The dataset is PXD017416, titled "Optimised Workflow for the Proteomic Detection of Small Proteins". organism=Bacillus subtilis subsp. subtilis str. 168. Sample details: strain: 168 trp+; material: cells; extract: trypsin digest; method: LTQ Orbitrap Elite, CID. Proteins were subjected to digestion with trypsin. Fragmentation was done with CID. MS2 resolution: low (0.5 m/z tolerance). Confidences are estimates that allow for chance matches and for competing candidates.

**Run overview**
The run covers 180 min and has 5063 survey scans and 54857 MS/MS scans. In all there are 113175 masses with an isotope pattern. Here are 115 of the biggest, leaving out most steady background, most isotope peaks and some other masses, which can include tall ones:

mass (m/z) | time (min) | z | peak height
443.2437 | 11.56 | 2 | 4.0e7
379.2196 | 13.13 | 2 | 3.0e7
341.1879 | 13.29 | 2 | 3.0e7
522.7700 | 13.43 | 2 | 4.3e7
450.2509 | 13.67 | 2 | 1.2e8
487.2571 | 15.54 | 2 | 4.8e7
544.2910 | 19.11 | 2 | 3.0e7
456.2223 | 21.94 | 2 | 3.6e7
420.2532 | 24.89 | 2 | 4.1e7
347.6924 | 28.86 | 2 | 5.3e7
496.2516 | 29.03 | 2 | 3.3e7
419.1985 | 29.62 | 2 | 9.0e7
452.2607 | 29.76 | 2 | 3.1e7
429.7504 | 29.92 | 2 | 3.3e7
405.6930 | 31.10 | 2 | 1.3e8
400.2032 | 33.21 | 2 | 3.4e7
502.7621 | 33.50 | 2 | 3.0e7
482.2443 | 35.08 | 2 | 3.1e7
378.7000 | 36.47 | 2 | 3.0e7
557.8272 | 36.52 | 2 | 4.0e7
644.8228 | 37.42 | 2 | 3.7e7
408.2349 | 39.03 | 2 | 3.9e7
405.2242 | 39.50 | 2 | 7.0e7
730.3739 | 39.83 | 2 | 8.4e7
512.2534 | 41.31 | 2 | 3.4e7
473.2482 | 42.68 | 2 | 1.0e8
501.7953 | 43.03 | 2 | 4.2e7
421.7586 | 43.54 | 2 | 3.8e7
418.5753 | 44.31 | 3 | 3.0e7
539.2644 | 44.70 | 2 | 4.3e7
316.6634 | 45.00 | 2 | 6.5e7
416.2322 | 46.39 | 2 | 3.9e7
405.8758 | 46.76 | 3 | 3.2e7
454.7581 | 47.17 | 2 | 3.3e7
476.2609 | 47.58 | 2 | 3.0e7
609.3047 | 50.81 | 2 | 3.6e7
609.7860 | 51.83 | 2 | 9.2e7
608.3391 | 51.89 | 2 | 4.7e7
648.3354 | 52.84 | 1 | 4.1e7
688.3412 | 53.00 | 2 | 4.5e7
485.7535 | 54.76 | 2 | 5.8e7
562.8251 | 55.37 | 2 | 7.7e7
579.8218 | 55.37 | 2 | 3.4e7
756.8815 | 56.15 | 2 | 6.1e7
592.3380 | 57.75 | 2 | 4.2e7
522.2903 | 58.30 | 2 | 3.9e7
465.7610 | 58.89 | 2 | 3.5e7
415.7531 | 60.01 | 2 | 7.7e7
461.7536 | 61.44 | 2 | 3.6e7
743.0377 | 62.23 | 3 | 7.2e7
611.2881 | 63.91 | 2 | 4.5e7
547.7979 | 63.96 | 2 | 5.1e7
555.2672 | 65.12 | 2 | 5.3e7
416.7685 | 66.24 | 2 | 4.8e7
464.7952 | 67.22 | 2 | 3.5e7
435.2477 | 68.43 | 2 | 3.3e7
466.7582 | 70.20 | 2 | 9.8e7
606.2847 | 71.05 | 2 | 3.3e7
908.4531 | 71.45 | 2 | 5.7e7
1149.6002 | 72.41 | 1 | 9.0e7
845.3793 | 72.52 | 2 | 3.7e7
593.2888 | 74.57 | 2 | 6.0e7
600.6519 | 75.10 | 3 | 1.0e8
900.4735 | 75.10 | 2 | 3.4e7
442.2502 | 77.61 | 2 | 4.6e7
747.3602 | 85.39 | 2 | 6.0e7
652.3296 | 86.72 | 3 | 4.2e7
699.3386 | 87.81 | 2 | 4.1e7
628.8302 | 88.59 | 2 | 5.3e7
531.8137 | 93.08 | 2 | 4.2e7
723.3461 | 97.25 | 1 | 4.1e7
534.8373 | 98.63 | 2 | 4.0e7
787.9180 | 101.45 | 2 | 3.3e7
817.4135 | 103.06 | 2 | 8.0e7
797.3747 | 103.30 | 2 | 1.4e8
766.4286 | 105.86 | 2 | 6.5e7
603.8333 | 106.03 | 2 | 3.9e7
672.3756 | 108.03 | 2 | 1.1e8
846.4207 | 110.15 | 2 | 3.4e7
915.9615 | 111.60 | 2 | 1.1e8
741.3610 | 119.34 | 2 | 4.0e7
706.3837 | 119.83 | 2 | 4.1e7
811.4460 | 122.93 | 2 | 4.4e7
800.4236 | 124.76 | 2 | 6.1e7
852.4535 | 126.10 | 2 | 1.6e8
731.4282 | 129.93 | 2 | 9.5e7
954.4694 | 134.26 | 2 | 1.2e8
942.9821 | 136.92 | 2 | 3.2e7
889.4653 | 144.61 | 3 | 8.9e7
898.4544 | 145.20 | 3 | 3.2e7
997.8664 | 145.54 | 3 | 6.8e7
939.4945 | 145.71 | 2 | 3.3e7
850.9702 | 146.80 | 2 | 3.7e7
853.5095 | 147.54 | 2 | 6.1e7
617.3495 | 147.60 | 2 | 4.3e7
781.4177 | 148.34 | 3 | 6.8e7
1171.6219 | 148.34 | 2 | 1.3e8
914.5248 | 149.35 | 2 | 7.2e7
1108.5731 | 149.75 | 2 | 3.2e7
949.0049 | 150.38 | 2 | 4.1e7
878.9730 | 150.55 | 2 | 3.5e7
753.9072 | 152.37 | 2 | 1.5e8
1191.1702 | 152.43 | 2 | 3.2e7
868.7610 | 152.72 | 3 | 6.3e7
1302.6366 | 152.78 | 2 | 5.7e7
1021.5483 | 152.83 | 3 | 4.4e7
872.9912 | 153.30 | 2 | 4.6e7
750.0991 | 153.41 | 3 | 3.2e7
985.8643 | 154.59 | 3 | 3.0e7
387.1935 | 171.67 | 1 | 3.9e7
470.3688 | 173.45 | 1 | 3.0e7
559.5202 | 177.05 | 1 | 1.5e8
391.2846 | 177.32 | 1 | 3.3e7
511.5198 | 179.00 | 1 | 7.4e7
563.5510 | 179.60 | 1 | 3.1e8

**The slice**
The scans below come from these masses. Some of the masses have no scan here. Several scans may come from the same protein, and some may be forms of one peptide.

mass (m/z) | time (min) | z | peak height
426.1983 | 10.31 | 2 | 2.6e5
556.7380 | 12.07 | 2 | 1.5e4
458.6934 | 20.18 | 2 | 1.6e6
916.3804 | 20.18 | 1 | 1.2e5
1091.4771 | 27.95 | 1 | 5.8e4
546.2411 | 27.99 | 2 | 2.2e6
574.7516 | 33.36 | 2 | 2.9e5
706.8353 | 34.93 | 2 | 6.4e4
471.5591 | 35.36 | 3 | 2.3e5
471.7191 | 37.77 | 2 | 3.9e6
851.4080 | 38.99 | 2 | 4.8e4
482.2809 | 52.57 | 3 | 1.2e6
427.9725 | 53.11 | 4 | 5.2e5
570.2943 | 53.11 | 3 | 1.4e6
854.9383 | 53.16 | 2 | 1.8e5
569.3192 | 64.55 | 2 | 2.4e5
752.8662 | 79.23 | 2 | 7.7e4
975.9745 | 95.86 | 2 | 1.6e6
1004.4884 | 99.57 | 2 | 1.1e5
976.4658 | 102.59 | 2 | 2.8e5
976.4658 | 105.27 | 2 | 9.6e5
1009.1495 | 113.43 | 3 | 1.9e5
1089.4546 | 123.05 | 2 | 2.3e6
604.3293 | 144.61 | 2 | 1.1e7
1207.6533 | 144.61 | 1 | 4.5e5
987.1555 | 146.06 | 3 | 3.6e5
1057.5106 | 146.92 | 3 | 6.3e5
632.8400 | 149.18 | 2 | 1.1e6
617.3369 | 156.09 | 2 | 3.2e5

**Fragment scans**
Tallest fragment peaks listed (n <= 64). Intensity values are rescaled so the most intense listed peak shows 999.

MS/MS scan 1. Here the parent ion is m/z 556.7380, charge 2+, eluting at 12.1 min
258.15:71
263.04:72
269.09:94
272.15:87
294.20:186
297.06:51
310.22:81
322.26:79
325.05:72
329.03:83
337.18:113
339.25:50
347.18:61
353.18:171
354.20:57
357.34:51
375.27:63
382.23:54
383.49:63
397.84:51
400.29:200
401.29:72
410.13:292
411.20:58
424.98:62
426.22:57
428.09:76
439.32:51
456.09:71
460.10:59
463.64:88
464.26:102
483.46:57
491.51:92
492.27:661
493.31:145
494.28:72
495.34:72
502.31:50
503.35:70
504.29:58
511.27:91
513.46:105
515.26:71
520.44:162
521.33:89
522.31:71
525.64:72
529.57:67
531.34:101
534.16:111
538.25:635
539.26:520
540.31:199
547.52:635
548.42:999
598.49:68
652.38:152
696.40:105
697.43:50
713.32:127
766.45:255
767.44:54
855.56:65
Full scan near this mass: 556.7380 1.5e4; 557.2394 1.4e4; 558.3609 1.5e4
Ranked matches:
1. WC(+57.02)NHDQPR - almost certain
What each peak is:
ion	m/z
y(2)	272.15
y(3)	400.29
y(4)	515.26
y(5)	652.38
y(6)	766.45
b(2)	347.18
b(5)	713.32
y(3)-H2O	382.23
b(2)-H2O	329.03
b(5)-NH3	696.40
prec-H2O(2+)	547.52
y(3) iso1	401.29
b(5)-NH3 iso1	697.43
y(6) iso1	767.44

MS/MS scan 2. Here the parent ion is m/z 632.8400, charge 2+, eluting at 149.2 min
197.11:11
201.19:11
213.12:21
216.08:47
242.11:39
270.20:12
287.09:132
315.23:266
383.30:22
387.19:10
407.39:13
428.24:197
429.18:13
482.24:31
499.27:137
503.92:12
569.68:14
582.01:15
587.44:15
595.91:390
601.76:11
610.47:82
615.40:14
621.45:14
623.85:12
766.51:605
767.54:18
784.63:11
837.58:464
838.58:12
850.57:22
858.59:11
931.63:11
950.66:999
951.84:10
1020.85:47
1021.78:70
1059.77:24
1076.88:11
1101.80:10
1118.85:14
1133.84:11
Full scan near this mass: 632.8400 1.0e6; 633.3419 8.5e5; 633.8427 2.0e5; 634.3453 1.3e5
Ranked matches:
1. (+57.02)-WALAPFDFLK - highly likely
What each peak is:
ion	m/z
y(6)	766.51
y(7)	837.58
y(8)	950.66
y(9)	1021.78
b(2)	315.23
b(3)	428.24
b(4)	499.27
y(2)-H2O	242.11
b(4)-NH3	482.24
a(1)	216.08
a(2)	287.09
b(3) iso1	429.18
y(6) iso1	767.54
y(7) iso1	838.58
y(8) iso1	951.84

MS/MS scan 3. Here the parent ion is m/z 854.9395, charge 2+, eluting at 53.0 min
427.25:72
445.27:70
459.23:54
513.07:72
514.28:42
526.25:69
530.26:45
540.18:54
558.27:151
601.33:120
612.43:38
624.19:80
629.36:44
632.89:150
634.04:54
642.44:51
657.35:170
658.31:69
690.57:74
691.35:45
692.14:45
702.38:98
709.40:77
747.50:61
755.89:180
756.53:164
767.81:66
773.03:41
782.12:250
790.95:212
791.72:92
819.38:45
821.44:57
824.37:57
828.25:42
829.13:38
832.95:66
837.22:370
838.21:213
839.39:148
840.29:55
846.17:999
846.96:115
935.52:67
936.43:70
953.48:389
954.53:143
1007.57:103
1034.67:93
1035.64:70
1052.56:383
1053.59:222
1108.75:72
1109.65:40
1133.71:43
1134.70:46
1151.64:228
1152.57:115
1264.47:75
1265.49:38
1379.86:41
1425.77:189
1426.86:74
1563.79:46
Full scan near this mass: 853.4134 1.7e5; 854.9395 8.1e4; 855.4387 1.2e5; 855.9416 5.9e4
Ranked matches:
1. VVMDLVVNHTSTEHK - almost certain
What each peak is:
ion	m/z
y(4)	514.28
y(5)	601.33
y(6)	702.38
y(7)	839.39
y(8)	953.48
y(9)	1052.56
y(10)	1151.64
y(11)(2+)	632.89
y(12)	1379.86
y(12)(2+)	690.57
y(13)(2+)	755.89
b(4)	445.27
b(5)	558.27
b(6)	657.35
b(7)	756.53
b(9)	1007.57
b(10)	1108.75
b(13)	1425.77
b(14)(2+)	782.12
y(7)-H2O	821.44
y(8)-H2O	935.52
y(8)-NH3	936.43
y(10)-H2O	1133.71
b(4)-H2O	427.25
a(5)	530.26
a(6)	629.36
prec-H2O(2+)	846.17
b(6) iso1	658.31
y(7) iso1	840.29
y(8) iso1	954.53
y(9) iso1	1053.59
b(10) iso1	1109.65
y(10) iso1	1152.57
b(13) iso1	1426.86

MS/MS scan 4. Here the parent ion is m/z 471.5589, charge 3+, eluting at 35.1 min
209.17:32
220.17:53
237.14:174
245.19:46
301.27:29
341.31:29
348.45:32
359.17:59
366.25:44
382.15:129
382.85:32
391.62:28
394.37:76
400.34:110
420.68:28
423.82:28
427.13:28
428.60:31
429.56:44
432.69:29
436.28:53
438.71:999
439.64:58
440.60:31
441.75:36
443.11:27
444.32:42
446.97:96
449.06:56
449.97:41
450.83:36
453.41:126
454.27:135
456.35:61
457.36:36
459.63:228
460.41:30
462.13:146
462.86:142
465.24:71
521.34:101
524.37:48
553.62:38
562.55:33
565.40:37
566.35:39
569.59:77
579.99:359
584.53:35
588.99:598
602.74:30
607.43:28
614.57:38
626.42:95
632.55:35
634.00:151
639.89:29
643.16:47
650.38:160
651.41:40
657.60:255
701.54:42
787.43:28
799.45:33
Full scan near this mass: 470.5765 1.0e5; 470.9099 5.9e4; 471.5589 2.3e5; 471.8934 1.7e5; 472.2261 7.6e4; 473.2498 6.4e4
Ranked matches:
1. VHEFLHEMNEK - almost certain
What each peak is:
ion	m/z
y(4)	521.34
y(5)	650.38
y(6)	787.43
y(9)(2+)	588.99
y(10)(2+)	657.60
y(10)(3+)	438.71
b(2)	237.14
b(3)	366.25
b(5)	626.42
b(6)(2+)	382.15
b(7)(2+)	446.97
b(10)(2+)	634.00
y(9)-H2O(2+)	579.99
a(2)	209.17
y(5) iso1	651.41

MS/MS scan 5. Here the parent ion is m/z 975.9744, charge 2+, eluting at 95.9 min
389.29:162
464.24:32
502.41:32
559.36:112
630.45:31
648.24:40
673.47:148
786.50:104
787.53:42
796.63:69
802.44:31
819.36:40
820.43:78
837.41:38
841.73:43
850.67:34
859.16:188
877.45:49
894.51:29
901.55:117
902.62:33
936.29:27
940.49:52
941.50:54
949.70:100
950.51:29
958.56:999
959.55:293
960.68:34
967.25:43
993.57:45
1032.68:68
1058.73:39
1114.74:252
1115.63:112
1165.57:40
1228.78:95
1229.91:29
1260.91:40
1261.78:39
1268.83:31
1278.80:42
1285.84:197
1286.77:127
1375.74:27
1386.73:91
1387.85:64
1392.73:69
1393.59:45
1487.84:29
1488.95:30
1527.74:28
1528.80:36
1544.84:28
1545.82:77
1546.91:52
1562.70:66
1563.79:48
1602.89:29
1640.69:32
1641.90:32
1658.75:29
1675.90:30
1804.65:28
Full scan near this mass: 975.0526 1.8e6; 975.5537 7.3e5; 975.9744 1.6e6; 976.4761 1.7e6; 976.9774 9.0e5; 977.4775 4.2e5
Ranked matches:
1. SFNDTTGNGVGDLNGIIEK - almost certain
What each peak is:
ion	m/z
y(3)	389.29
y(4)	502.41
y(5)	559.36
y(6)	673.47
y(7)	786.50
y(8)	901.55
y(9)	958.56
y(11)	1114.74
y(12)	1228.78
y(13)	1285.84
y(14)	1386.73
y(15)	1487.84
y(16)	1602.89
y(17)(2+)	859.16
b(4)	464.24
b(8)	837.41
b(9)	894.51
b(10)	993.57
b(12)	1165.57
b(14)	1392.73
b(16)	1562.70
b(17)	1675.90
y(9)-H2O	940.49
y(9)-NH3	941.50
b(6)-H2O	648.24
b(8)-H2O	819.36
b(8)-NH3	820.43
b(9)-NH3	877.45
b(14)-NH3	1375.74
b(16)-H2O	1544.84
b(16)-NH3	1545.82
b(17)-NH3	1658.75
y(7) iso1	787.53
y(8) iso1	902.62
y(9) iso1	959.55
y(11) iso1	1115.63
y(12) iso1	1229.91
y(13) iso1	1286.77
y(14) iso1	1387.85
b(14) iso1	1393.59
y(15) iso1	1488.95
b(16)-NH3 iso1	1546.91
b(16) iso1	1563.79

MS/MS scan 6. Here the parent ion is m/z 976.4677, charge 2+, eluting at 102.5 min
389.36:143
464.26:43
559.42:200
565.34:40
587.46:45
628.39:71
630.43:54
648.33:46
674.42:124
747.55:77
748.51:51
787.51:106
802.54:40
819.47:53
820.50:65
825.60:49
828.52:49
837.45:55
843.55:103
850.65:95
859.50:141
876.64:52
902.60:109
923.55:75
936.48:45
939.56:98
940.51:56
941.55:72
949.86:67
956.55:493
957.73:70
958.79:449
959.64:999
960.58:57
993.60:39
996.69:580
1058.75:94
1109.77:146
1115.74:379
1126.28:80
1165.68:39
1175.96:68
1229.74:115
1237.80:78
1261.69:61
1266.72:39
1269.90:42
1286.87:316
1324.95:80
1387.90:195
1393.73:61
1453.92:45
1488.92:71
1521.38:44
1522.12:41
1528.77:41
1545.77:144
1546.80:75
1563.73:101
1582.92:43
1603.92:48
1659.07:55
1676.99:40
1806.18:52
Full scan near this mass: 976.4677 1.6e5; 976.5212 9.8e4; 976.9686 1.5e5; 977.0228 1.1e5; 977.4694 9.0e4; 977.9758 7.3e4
Compared with scan 5, this peptide measures about 0.99 Da heavier. The peaks in common include that scan's b(4), b(8), b(10), b(12), y(3), y(5) and y(17)(2+).
Ranked matches:
1. SFNDTTGNGVGDLN(+0.98)GIIEK - almost certain
What each peak is:
ion	m/z
y(3)	389.36
y(5)	559.42
y(6)	674.42
y(7)	787.51
y(8)	902.60
y(9)	959.64
y(10)	1058.75
y(11)	1115.74
y(12)	1229.74
y(13)	1286.87
y(14)	1387.90
y(15)	1488.92
y(16)	1603.92
y(16)(2+)	802.54
y(17)(2+)	859.50
b(4)	464.26
b(5)	565.34
b(8)	837.45
b(10)	993.60
b(12)	1165.68
b(14)	1393.73
b(16)	1563.73
b(17)	1676.99
y(9)-H2O	941.55
y(17)-H2O(2+)	850.65
b(6)-H2O	648.33
b(8)-H2O	819.47
b(8)-NH3	820.50
b(13)-NH3	1261.69
b(16)-H2O	1545.77
y(9) iso1	960.58

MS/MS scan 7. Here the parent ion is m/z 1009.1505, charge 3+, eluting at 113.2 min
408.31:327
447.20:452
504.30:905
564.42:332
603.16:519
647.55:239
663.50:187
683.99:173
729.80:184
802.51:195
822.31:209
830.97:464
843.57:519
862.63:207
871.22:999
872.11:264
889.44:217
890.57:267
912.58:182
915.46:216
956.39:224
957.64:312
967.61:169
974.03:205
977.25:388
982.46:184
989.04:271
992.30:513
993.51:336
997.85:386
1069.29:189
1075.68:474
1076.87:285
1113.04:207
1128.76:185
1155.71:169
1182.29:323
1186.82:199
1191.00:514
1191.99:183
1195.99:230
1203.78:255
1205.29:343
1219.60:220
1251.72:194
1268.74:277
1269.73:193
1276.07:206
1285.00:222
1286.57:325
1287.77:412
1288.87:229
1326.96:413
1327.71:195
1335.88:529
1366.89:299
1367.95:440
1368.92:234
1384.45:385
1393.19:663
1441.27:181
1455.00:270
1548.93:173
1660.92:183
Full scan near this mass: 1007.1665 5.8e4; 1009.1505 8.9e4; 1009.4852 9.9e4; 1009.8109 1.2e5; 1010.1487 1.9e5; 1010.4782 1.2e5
Ranked matches:
1. MLATAIHMMQGTPYIYQGEELGMTNPK - highly likely
What each peak is:
ion	m/z
y(6)	647.55
y(8)	889.44
y(10)	1075.68
y(11)	1203.78
y(12)	1366.89
y(14)(2+)	822.31
b(10)	1128.76
b(12)	1286.57
b(19)(2+)	1069.29
b(9)-H2O	982.46
b(12)-H2O	1268.74
y(10) iso1	1076.87

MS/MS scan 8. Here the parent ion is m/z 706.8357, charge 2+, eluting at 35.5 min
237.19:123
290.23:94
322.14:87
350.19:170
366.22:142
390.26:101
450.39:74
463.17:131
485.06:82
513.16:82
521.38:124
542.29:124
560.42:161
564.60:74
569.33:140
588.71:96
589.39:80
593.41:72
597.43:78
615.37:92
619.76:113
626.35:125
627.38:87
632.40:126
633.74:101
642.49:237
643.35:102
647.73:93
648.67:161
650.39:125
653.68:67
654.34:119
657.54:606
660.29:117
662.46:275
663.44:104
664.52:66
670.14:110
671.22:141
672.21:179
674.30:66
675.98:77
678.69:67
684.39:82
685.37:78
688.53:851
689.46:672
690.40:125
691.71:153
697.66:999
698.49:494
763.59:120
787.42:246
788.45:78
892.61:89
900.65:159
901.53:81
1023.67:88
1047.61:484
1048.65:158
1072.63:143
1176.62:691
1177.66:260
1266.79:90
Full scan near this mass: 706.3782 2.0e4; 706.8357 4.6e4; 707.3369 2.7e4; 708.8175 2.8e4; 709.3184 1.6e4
The same neutral mass as scan 4, at another charge and at about the same time. Shared peaks include that scan's b(2), b(3), b(5), y(4), y(5), y(6) and y(10)(2+).
Ranked matches:
1. VHEFLHEMNEK - almost certain
What each peak is:
ion	m/z
y(3)	390.26
y(4)	521.38
y(5)	650.39
y(6)	787.42
y(7)	900.65
y(8)	1047.61
y(9)	1176.62
y(10)(2+)	657.54
b(2)	237.19
b(3)	366.22
b(5)	626.35
b(6)	763.59
b(7)	892.61
b(8)	1023.67
b(9)(2+)	569.33
y(5)-H2O	632.40
prec-H2O(2+)	697.66
y(6) iso1	788.45
y(7) iso1	901.53
y(8) iso1	1048.65
y(9) iso1	1177.66

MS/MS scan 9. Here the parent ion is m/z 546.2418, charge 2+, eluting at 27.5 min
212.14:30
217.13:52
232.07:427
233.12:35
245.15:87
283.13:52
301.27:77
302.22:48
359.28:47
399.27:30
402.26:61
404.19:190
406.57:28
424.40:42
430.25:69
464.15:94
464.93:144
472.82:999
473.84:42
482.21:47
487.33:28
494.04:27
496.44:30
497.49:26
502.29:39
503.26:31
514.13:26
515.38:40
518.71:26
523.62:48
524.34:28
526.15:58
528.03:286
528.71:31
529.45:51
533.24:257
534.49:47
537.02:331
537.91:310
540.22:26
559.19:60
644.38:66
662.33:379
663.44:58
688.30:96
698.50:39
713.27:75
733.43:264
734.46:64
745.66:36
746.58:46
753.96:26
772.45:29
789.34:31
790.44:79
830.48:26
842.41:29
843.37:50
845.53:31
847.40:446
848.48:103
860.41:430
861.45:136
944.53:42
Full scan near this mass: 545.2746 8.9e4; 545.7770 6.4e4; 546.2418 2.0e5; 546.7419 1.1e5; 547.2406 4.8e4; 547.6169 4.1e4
Ranked matches:
1. FPNAEEGDGR - almost certain
What each peak is:
ion	m/z
y(2)	232.07
y(4)	404.19
y(5)	533.24
y(6)	662.33
y(7)	733.43
y(8)	847.40
y(9)(2+)	472.82
b(2)	245.15
b(3)	359.28
b(4)	430.25
b(5)	559.19
b(6)	688.30
b(8)	860.41
y(6)-H2O	644.38
b(8)-H2O	842.41
b(8)-NH3	843.37
a(2)	217.13
a(4)	402.26
prec-H2O(2+)	537.02
y(6) iso1	663.44
y(7) iso1	734.46
y(8) iso1	848.48
b(8) iso1	861.45

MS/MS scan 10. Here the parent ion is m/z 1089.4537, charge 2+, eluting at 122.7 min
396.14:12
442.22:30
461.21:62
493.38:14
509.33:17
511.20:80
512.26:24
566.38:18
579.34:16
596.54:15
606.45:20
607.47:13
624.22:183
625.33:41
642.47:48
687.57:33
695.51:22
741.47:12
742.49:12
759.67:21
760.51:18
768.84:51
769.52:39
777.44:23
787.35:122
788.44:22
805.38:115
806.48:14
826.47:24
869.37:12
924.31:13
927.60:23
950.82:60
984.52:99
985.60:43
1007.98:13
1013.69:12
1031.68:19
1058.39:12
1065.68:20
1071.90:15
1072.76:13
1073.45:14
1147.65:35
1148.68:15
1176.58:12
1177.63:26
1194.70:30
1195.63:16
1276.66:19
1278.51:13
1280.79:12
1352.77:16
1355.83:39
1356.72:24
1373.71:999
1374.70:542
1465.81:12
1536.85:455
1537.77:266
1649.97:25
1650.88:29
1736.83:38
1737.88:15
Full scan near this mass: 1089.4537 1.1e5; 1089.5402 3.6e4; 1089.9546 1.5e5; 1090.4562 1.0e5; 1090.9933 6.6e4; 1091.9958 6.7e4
Ranked matches:
1. DYYSIYPEYGTMEDFER - almost certain
What each peak is:
ion	m/z
y(5)	695.51
y(6)	826.47
y(7)	927.60
y(8)	984.52
y(9)	1147.65
y(11)	1373.71
y(11)(2+)	687.57
y(12)	1536.85
y(12)(2+)	768.84
y(13)	1649.97
y(14)	1736.83
y(15)(2+)	950.82
b(3)	442.22
b(5)	642.47
b(6)	805.38
b(9)	1194.70
y(11)-H2O	1355.83
b(4)-H2O	511.20
b(5)-H2O	624.22
b(6)-H2O	787.35
b(9)-NH3	1177.63
a(6)	777.44
b(4)-H2O iso1	512.26
b(5)-H2O iso1	625.33
b(6)-H2O iso1	788.44
b(6) iso1	806.48
y(8) iso1	985.60
y(9) iso1	1148.68
b(9) iso1	1195.63
y(11) iso1	1374.70
y(12) iso1	1537.77
y(13) iso1	1650.88
y(14) iso1	1737.88

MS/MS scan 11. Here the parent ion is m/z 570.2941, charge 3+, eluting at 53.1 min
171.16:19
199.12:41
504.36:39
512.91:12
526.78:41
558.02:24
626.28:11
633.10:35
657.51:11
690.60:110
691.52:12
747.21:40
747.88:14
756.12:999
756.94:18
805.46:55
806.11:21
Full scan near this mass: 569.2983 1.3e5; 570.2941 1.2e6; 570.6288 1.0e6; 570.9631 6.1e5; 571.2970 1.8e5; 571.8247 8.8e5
Same neutral mass as scan 3, in a different charge state and at about the same time. Recurring here: scan 3's b(5), y(11)(2+) and y(12)(2+).
Ranked matches:
1. VVMDLVVNHTSTEHK - almost certain
What each peak is:
ion	m/z
y(9)(2+)	526.78
y(11)(2+)	633.10
y(12)(2+)	690.60
y(14)(2+)	805.46
b(2)	199.12
b(5)	558.02
y(13)(2+) or b(7)	756.12

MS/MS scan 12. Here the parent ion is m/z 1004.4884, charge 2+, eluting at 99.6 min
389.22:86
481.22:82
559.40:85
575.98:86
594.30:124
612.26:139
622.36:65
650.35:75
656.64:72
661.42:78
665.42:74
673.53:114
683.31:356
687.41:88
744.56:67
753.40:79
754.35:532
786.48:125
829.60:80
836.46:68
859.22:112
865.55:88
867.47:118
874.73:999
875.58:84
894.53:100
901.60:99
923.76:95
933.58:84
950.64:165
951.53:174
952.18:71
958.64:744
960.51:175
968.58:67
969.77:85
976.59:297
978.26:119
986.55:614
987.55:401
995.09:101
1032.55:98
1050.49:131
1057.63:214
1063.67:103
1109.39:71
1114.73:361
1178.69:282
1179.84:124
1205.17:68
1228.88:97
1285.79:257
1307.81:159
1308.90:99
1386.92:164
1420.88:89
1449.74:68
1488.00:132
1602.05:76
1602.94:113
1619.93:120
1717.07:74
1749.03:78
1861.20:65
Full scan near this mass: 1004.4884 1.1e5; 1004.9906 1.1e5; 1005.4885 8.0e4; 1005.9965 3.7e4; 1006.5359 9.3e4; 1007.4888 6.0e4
Relative to scan 5, the neutral mass is about 57.03 Da heavier. The peaks in common include that scan's y(9), y(11), y(12), y(13), y(14), y(15), y(16) and y(17)(2+). Shifted by that mass: that scan's b(8) to 894.53, b(9) to 951.53, b(10) to 1050.49, b(14) to 1449.74, b(16) to 1619.93.
Ranked matches:
1. (+57.02)-SFNDTTGNGVGDLNGIIEK - about even
What each peak is:
ion	m/z
y(5)	559.40
y(6)	673.53
y(7)	786.48
y(8)	901.60
y(9)	958.64
y(10)	1057.63
y(11)	1114.73
y(12)	1228.88
y(13)	1285.79
y(14)	1386.92
y(15)	1488.00
y(15)(2+)	744.56
y(16)	1602.94
y(17)	1717.07
y(17)(2+)	859.22
b(5)	622.36
b(8)	894.53
b(9)	951.53
b(10)	1050.49
b(14)	1449.74
b(16)	1619.93
y(6)-NH3	656.64
y(18)-H2O(2+)	923.76
b(9)-H2O	933.58
b(10)-H2O	1032.55
b(16)-H2O	1602.05
a(5)	594.30
b(3)-NH3 or y(3)	389.22

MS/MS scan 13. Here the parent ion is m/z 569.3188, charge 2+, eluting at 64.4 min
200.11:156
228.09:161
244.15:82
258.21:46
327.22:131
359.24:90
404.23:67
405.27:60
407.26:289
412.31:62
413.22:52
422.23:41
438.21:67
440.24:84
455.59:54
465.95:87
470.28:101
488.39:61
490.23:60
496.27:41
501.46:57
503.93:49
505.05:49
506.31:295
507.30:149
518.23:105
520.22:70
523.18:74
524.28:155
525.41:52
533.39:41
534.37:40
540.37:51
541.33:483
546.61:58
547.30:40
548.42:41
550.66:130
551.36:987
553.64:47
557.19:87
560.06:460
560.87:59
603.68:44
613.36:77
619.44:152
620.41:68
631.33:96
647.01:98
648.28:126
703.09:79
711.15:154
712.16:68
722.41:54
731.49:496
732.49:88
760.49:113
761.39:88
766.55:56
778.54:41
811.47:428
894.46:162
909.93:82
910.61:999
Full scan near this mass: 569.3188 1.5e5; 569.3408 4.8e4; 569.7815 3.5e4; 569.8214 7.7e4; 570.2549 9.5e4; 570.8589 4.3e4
Ranked matches:
1. (+57.02)-AVVYQIYPK - more likely than not
What each peak is:
ion	m/z
y(2)	244.15
y(3)	407.26
y(5)	648.28
y(6)	811.47
y(7)	910.61
b(2)	228.09
b(3)	327.22
b(4)	490.23
b(6)	731.49
b(7)	894.46
y(5)-NH3	631.33
a(2)	200.11
prec-H2O(2+)	560.06
b(6) iso1	732.49

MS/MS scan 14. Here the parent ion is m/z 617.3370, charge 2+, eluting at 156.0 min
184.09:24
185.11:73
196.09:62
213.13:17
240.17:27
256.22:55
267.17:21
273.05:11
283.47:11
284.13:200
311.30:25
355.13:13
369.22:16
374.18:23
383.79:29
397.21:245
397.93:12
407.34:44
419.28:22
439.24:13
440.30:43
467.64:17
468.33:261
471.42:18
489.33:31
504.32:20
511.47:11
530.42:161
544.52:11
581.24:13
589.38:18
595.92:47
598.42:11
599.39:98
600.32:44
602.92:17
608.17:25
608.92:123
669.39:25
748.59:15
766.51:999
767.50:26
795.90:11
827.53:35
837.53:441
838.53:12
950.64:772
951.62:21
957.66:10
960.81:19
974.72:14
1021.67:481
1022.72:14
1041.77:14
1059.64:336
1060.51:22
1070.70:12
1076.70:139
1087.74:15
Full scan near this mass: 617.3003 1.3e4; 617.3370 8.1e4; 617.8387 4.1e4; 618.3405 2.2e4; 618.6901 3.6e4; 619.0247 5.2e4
Compared with scan 2, the neutral mass is about 31.01 Da lighter. Shared peaks include scan 2's y(6), y(7), y(8) and y(9). Shifted by that mass: scan 2's b(2) to 284.13, b(3) to 397.21, b(4) to 468.33.
Ranked matches:
1. (+26.02)-WALAPFDFLK - about even
What each peak is:
ion	m/z
y(3)	407.34
y(5)	669.39
y(6)	766.51
y(6)(2+)	383.79
y(7)	837.53
y(7)(2+)	419.28
y(8)	950.64
y(9)	1021.67
b(2)	284.13
b(3)	397.21
b(4)	468.33
b(7)	827.53
b(2)-NH3	267.17
a(1)	185.11
a(2)	256.22
a(4)	440.30
a(9)	1059.64
y(6) iso1	767.50
y(7) iso1	838.53
y(8) iso1	951.62
y(9) iso1	1022.72

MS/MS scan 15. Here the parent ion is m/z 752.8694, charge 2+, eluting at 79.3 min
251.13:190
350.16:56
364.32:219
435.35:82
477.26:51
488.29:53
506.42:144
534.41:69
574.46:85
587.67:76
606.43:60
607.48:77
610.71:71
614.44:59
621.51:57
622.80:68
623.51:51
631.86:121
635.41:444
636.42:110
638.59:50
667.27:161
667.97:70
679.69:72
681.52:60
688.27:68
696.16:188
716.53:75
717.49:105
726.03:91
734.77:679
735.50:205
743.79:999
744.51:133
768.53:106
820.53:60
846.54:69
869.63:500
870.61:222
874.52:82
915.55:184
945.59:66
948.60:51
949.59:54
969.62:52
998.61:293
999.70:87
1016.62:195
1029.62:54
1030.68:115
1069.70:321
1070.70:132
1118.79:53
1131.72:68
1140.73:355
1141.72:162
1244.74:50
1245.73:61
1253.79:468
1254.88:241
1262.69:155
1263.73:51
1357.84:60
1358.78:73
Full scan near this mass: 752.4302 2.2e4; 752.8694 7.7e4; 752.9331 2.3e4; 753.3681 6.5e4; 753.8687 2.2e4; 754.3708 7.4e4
Ranked matches:
1. ELDMTFSFHHLK - almost certain
What each peak is:
ion	m/z
y(4)	534.41
y(5)	681.52
y(6)	768.53
y(7)	915.55
y(8)	1016.62
y(9)(2+)	574.46
y(10)	1262.69
y(10)(2+)	631.86
y(8)-H2O	998.61
y(10)-H2O	1244.74
y(11)-H2O	1357.84
prec-H2O(2+)	743.79
y(8)-H2O iso1	999.70
y(10) iso1	1263.73

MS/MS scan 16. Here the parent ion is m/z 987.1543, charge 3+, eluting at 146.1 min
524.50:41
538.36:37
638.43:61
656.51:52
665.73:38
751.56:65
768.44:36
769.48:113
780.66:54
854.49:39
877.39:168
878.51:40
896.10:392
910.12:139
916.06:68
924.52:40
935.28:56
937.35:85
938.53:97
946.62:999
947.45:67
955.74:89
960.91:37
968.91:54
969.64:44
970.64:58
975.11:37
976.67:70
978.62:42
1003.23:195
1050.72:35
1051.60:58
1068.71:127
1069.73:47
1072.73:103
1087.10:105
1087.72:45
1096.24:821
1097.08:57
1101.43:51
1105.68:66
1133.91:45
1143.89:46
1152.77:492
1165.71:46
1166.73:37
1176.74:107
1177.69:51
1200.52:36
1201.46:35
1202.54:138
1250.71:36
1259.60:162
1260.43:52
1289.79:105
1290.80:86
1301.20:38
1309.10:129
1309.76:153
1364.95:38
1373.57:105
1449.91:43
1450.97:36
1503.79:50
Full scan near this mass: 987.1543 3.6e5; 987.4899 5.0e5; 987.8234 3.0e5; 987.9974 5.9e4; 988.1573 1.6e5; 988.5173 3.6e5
Ranked matches:
1. TLQVDVLWLTPIYDSPQHDN(+0.98)GYDIR - more likely than not
What each peak is:
ion	m/z
y(15)(2+)	896.10
y(16)(2+)	946.62
y(17)(2+)	1003.23
y(18)(2+)	1096.24
y(19)(2+)	1152.77
y(20)(2+)	1202.54
y(21)(2+)	1259.60
y(22)(2+)	1309.10
y(23)(2+)	1373.57
b(6)	656.51
b(7)	769.48
b(8)	955.74
b(9)	1068.71
y(18)-H2O(2+)	1087.10
b(6)-H2O	638.43
b(7)-H2O	751.56
b(8)-NH3	938.53
b(9)-H2O	1050.72
b(9) iso1	1069.73

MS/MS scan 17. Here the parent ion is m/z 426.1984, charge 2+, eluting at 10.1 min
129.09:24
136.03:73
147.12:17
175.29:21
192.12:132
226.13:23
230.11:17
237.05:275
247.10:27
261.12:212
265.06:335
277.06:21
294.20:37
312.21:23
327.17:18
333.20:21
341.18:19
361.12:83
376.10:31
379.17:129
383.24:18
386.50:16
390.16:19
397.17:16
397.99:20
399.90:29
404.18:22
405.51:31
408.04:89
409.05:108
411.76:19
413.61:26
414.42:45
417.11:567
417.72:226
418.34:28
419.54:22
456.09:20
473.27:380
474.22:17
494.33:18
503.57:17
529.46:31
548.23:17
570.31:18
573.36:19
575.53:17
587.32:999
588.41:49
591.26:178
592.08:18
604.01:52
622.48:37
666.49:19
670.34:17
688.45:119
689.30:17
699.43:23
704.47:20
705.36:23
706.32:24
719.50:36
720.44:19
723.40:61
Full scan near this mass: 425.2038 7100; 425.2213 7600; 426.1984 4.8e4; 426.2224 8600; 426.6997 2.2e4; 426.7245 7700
Ranked matches:
1. YTNPDNK - almost certain
What each peak is:
ion	m/z
y(2)	261.12
y(3)	376.10
y(4)	473.27
y(5)	587.32
y(5)(2+)	294.20
y(6)	688.45
b(2)	265.06
b(3)	379.17
b(5)	591.26
b(6)	705.36
y(1)-H2O	129.09
b(2)-H2O	247.10
b(3)-H2O	361.12
a(2) or y(4)(2+)	237.05
prec-H2O(2+)	417.11
y(4) iso1	474.22
y(5) iso1	588.41
b(5) iso1	592.08
y(6) iso1	689.30

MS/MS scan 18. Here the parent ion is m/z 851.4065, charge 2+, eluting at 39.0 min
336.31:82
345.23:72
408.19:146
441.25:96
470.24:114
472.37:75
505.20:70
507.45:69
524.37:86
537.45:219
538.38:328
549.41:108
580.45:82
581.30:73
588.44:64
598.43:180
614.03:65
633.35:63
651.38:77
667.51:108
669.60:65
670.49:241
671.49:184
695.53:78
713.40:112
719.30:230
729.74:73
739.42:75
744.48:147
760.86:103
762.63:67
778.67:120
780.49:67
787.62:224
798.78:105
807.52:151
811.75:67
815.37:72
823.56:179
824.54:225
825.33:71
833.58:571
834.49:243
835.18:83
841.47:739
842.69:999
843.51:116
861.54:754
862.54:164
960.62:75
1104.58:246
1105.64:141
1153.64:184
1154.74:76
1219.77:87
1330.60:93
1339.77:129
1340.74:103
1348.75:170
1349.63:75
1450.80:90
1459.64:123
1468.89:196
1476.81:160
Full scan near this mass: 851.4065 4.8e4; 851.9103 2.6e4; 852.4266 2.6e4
Ranked matches:
1. KPQEN(+0.98)GSVPTNWESK - almost certain
What each peak is:
ion	m/z
y(4)	549.41
y(7)	861.54
y(8)	960.62
y(9)(2+)	524.37
y(10)	1104.58
y(11)	1219.77
y(12)	1348.75
y(13)	1476.81
y(14)(2+)	787.62
b(5)	598.43
b(8)	841.47
b(11)	1153.64
b(12)	1339.77
b(12)(2+)	670.49
b(13)	1468.89
y(3)-H2O	345.23
b(3)-H2O	336.31
b(5)-H2O	580.45
b(8)-H2O	823.56
b(8)-NH3	824.54
b(13)-H2O	1450.80
b(14)(2+) or y(14)-H2O(2+)	778.67
prec-H2O(2+)	842.69
y(7) iso1	862.54
y(10) iso1	1105.64
b(11) iso1	1154.74
b(12) iso1	1340.74
y(12) iso1	1349.63

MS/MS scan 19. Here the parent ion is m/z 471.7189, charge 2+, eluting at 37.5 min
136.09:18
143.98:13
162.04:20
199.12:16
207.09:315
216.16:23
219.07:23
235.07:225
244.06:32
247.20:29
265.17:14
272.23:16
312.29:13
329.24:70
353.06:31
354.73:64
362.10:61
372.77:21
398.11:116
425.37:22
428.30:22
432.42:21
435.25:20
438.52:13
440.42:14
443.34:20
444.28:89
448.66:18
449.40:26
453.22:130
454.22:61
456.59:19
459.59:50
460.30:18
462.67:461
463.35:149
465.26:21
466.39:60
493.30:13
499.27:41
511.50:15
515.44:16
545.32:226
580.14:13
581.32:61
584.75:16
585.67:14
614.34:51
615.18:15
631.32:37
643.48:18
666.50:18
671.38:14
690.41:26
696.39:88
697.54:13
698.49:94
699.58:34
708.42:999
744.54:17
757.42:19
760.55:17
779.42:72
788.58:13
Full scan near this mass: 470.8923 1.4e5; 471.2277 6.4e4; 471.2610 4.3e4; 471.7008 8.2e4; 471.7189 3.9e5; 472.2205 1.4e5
Ranked matches:
1. AYYTDGPR - more likely than not
2. SFYTDGPR - less likely
Another sequence also explains some of the peaks.
What each peak is for the first candidate:
ion	m/z
y(3)	329.24
y(4)	444.28
y(5)	545.32
y(6)	708.42
y(6)(2+)	354.73
b(2)	235.07
b(3)	398.11
b(4)	499.27
b(5)	614.34
y(6)-H2O	690.41
a(2)	207.09
prec-H2O(2+)	462.67
b(5) iso1	615.18

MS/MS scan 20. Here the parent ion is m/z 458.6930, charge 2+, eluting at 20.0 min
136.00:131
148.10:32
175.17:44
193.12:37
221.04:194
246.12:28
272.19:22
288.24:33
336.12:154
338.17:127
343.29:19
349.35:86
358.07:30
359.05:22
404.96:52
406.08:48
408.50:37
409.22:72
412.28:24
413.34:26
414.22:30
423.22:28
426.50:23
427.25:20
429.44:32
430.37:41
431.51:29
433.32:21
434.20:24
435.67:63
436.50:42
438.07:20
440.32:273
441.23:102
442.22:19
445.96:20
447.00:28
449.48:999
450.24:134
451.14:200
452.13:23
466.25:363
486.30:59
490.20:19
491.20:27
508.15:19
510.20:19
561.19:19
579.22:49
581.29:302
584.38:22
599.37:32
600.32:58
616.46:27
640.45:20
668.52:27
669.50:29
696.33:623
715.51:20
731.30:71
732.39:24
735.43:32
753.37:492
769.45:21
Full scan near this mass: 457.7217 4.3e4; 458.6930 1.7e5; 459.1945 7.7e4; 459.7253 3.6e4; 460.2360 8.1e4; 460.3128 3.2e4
Ranked matches:
1. YGDDGAYR - almost certain
What each peak is:
ion	m/z
y(1)	175.17
y(2)	338.17
y(3)	409.22
y(4)	466.25
y(5)	581.29
y(6)	696.33
y(7)	753.37
b(2)	221.04
b(3)	336.12
b(4)	451.14
b(5)	508.15
b(6)	579.22
b(5)-H2O	490.20
b(6)-H2O	561.19
a(2)	193.12
prec-H2O(2+)	449.48
b(4) iso1	452.13

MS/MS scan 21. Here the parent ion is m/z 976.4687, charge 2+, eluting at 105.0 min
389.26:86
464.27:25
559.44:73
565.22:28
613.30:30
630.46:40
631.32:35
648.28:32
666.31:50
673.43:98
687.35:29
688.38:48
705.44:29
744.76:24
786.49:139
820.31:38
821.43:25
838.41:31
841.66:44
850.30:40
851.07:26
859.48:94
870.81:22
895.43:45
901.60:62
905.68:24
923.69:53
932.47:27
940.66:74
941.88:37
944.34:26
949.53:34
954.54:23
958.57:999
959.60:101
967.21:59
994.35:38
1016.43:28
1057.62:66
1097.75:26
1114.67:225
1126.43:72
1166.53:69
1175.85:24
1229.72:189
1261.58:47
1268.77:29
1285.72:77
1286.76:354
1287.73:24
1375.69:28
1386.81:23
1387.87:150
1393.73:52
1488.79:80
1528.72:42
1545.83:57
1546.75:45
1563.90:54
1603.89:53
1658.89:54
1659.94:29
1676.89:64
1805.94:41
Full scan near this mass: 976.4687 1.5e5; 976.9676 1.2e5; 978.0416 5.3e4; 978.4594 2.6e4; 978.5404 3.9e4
The same precursor as scan 6, but 2 min later. A modification may sit on another residue here, which would move the fragments between the two sites. Recurring here: that scan's y(3), y(5), y(12), y(13), y(14), y(15), y(16) and y(17)(2+).
Ranked matches:
1. SFNDTTGN(+0.98)GVGDLNGIIEK - almost certain
What each peak is:
ion	m/z
y(3)	389.26
y(5)	559.44
y(6)	673.43
y(7)	786.49
y(8)	901.60
y(9)	958.57
y(10)	1057.62
y(11)	1114.67
y(12)	1229.72
y(13)	1286.76
y(14)	1387.87
y(15)	1488.79
y(16)	1603.89
y(17)(2+)	859.48
b(4)	464.27
b(5)	565.22
b(6)	666.31
b(8)	838.41
b(9)	895.43
b(10)	994.35
b(12)	1166.53
b(14)	1393.73
b(16)	1563.90
b(17)	1676.89
b(18)	1805.94
y(9)-H2O	940.66
y(11)-NH3	1097.75
y(13)-H2O	1268.77
b(6)-H2O	648.28
b(7)-H2O	705.44
b(8)-H2O	820.31
b(13)-H2O	1261.58
b(14)-H2O	1375.69
b(16)-H2O	1545.83
b(17)-H2O	1658.89
y(9) iso1	959.60
y(13) iso1	1287.73

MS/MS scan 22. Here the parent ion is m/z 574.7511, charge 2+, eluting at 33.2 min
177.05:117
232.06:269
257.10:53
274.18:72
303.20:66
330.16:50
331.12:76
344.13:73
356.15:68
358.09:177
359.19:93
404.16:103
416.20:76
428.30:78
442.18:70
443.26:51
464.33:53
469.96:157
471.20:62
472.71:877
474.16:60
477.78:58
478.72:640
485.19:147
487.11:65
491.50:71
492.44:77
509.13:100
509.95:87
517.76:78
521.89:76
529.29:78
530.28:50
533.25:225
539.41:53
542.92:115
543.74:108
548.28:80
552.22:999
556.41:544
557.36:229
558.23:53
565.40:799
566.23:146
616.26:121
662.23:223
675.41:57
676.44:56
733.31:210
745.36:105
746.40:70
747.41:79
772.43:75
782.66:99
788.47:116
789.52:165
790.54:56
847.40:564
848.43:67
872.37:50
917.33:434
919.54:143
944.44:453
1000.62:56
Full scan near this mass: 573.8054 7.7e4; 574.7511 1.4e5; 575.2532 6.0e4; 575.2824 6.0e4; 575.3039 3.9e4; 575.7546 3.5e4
Compared with scan 9, this peptide measures about 57.02 Da heavier. The peaks in common include scan 9's y(2), y(4), y(5), y(6), y(7), y(8) and y(9)(2+). Moved by the same mass: scan 9's b(3) to 416.20, b(4) to 487.11, b(5) to 616.26, b(6) to 745.36, b(8) to 917.33.
Ranked matches:
1. (+57.02)-FPNAEEGDGR - highly likely
What each peak is:
ion	m/z
y(2)	232.06
y(4)	404.16
y(5)	533.25
y(6)	662.23
y(7)	733.31
y(8)	847.40
y(9)	944.44
y(9)(2+)	472.71
b(3)	416.20
b(4)	487.11
b(5)	616.26
b(6)	745.36
b(8)	917.33
y(3)-NH3	330.16
a(1)	177.05
a(2)	274.18
prec-H2O(2+)	565.40
y(8) iso1	848.43

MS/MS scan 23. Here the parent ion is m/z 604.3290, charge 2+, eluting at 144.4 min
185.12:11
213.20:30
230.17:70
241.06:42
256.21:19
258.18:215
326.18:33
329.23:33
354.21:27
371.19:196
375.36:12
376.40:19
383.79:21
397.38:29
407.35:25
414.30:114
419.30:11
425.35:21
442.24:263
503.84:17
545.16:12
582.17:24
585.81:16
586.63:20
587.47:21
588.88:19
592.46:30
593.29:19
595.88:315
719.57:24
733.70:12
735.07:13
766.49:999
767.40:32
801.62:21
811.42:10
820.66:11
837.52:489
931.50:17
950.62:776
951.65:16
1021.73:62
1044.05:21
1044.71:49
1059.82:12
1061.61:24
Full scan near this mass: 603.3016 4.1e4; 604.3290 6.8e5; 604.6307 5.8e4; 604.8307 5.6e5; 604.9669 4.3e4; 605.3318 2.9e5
Compared with scan 2, the neutral mass is about 57.02 Da lighter. The peaks in common include scan 2's y(6), y(7), y(8) and y(9). Shifted by that mass: that scan's b(2) to 258.18, b(3) to 371.19, b(4) to 442.24.
Ranked matches:
1. WALAPFDFLK - almost certain
What each peak is:
ion	m/z
y(3)	407.35
y(6)	766.49
y(6)(2+)	383.79
y(7)	837.52
y(8)	950.62
y(9)	1021.73
b(2)	258.18
b(3)	371.19
b(4)	442.24
b(7)	801.62
b(9)	1061.61
b(3)-NH3	354.21
a(2)	230.17
a(4)	414.30
y(6) iso1	767.40
y(8) iso1	951.65

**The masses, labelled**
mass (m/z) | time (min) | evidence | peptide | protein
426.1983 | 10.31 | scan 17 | YTNPDNK | treA
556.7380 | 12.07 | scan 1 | WC(+57.02)NHDQPR | treA (or a close relative)
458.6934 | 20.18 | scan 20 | YGDDGAYR | treA
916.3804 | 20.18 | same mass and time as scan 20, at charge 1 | YGDDGAYR | treA
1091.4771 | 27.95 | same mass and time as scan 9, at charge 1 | FPNAEEGDGR | treA
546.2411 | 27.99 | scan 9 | FPNAEEGDGR | treA
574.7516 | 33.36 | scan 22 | (+57.02)-FPNAEEGDGR | treA
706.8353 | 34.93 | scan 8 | VHEFLHEMNEK | treA
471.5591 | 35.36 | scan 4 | VHEFLHEMNEK | treA
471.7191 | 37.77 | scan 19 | AYYTDGPR (uncertain) | -
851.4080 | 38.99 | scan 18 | KPQEN(+0.98)GSVPTNWESK | treA
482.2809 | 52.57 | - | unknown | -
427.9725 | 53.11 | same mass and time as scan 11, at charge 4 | VVMDLVVNHTSTEHK | treA
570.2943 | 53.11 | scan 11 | VVMDLVVNHTSTEHK | treA
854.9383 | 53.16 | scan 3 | VVMDLVVNHTSTEHK | treA
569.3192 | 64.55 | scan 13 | (+57.02)-AVVYQIYPK (uncertain) | treA, if the peptide is right
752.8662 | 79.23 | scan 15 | ELDMTFSFHHLK | treA
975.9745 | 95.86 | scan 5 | SFNDTTGNGVGDLNGIIEK | treA
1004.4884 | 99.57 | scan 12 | (+57.02)-SFNDTTGNGVGDLNGIIEK (uncertain) | treA, if the peptide is right
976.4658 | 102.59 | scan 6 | SFNDTTGNGVGDLN(+0.98)GIIEK | treA
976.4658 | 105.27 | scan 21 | SFNDTTGN(+0.98)GVGDLNGIIEK | treA
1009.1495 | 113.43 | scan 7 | MLATAIHMMQGTPYIYQGEELGMTNPK | treA
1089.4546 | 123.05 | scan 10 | DYYSIYPEYGTMEDFER | treA
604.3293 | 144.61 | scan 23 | WALAPFDFLK | treA
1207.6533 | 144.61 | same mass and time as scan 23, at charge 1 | WALAPFDFLK | treA
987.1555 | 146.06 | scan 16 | TLQVDVLWLTPIYDSPQHDN(+0.98)GYDIR (uncertain) | treA, if the peptide is right
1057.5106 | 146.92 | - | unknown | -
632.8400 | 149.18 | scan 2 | (+57.02)-WALAPFDFLK | treA
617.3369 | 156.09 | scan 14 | (+26.02)-WALAPFDFLK (uncertain) | treA, if the peptide is right

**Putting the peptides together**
- Scans 1, 2, 3, 4, 5, 6, 7, 8, 9, 10, 11, 15, 17, 18, 20, 21, 22 and 23: 12 peptides of Trehalose-6-phosphate hydrolase (treA, P39795). These scans cover residues 21-39, 70-86, 98-112, 133-147, 214-223, 232-242, 266-284, 293-302, 325-332, 337-344 and 350-376 of its 561 residues. 1 of the peptides could also come from a close relative. Scans 12, 13, 14 and 16 may belong here too.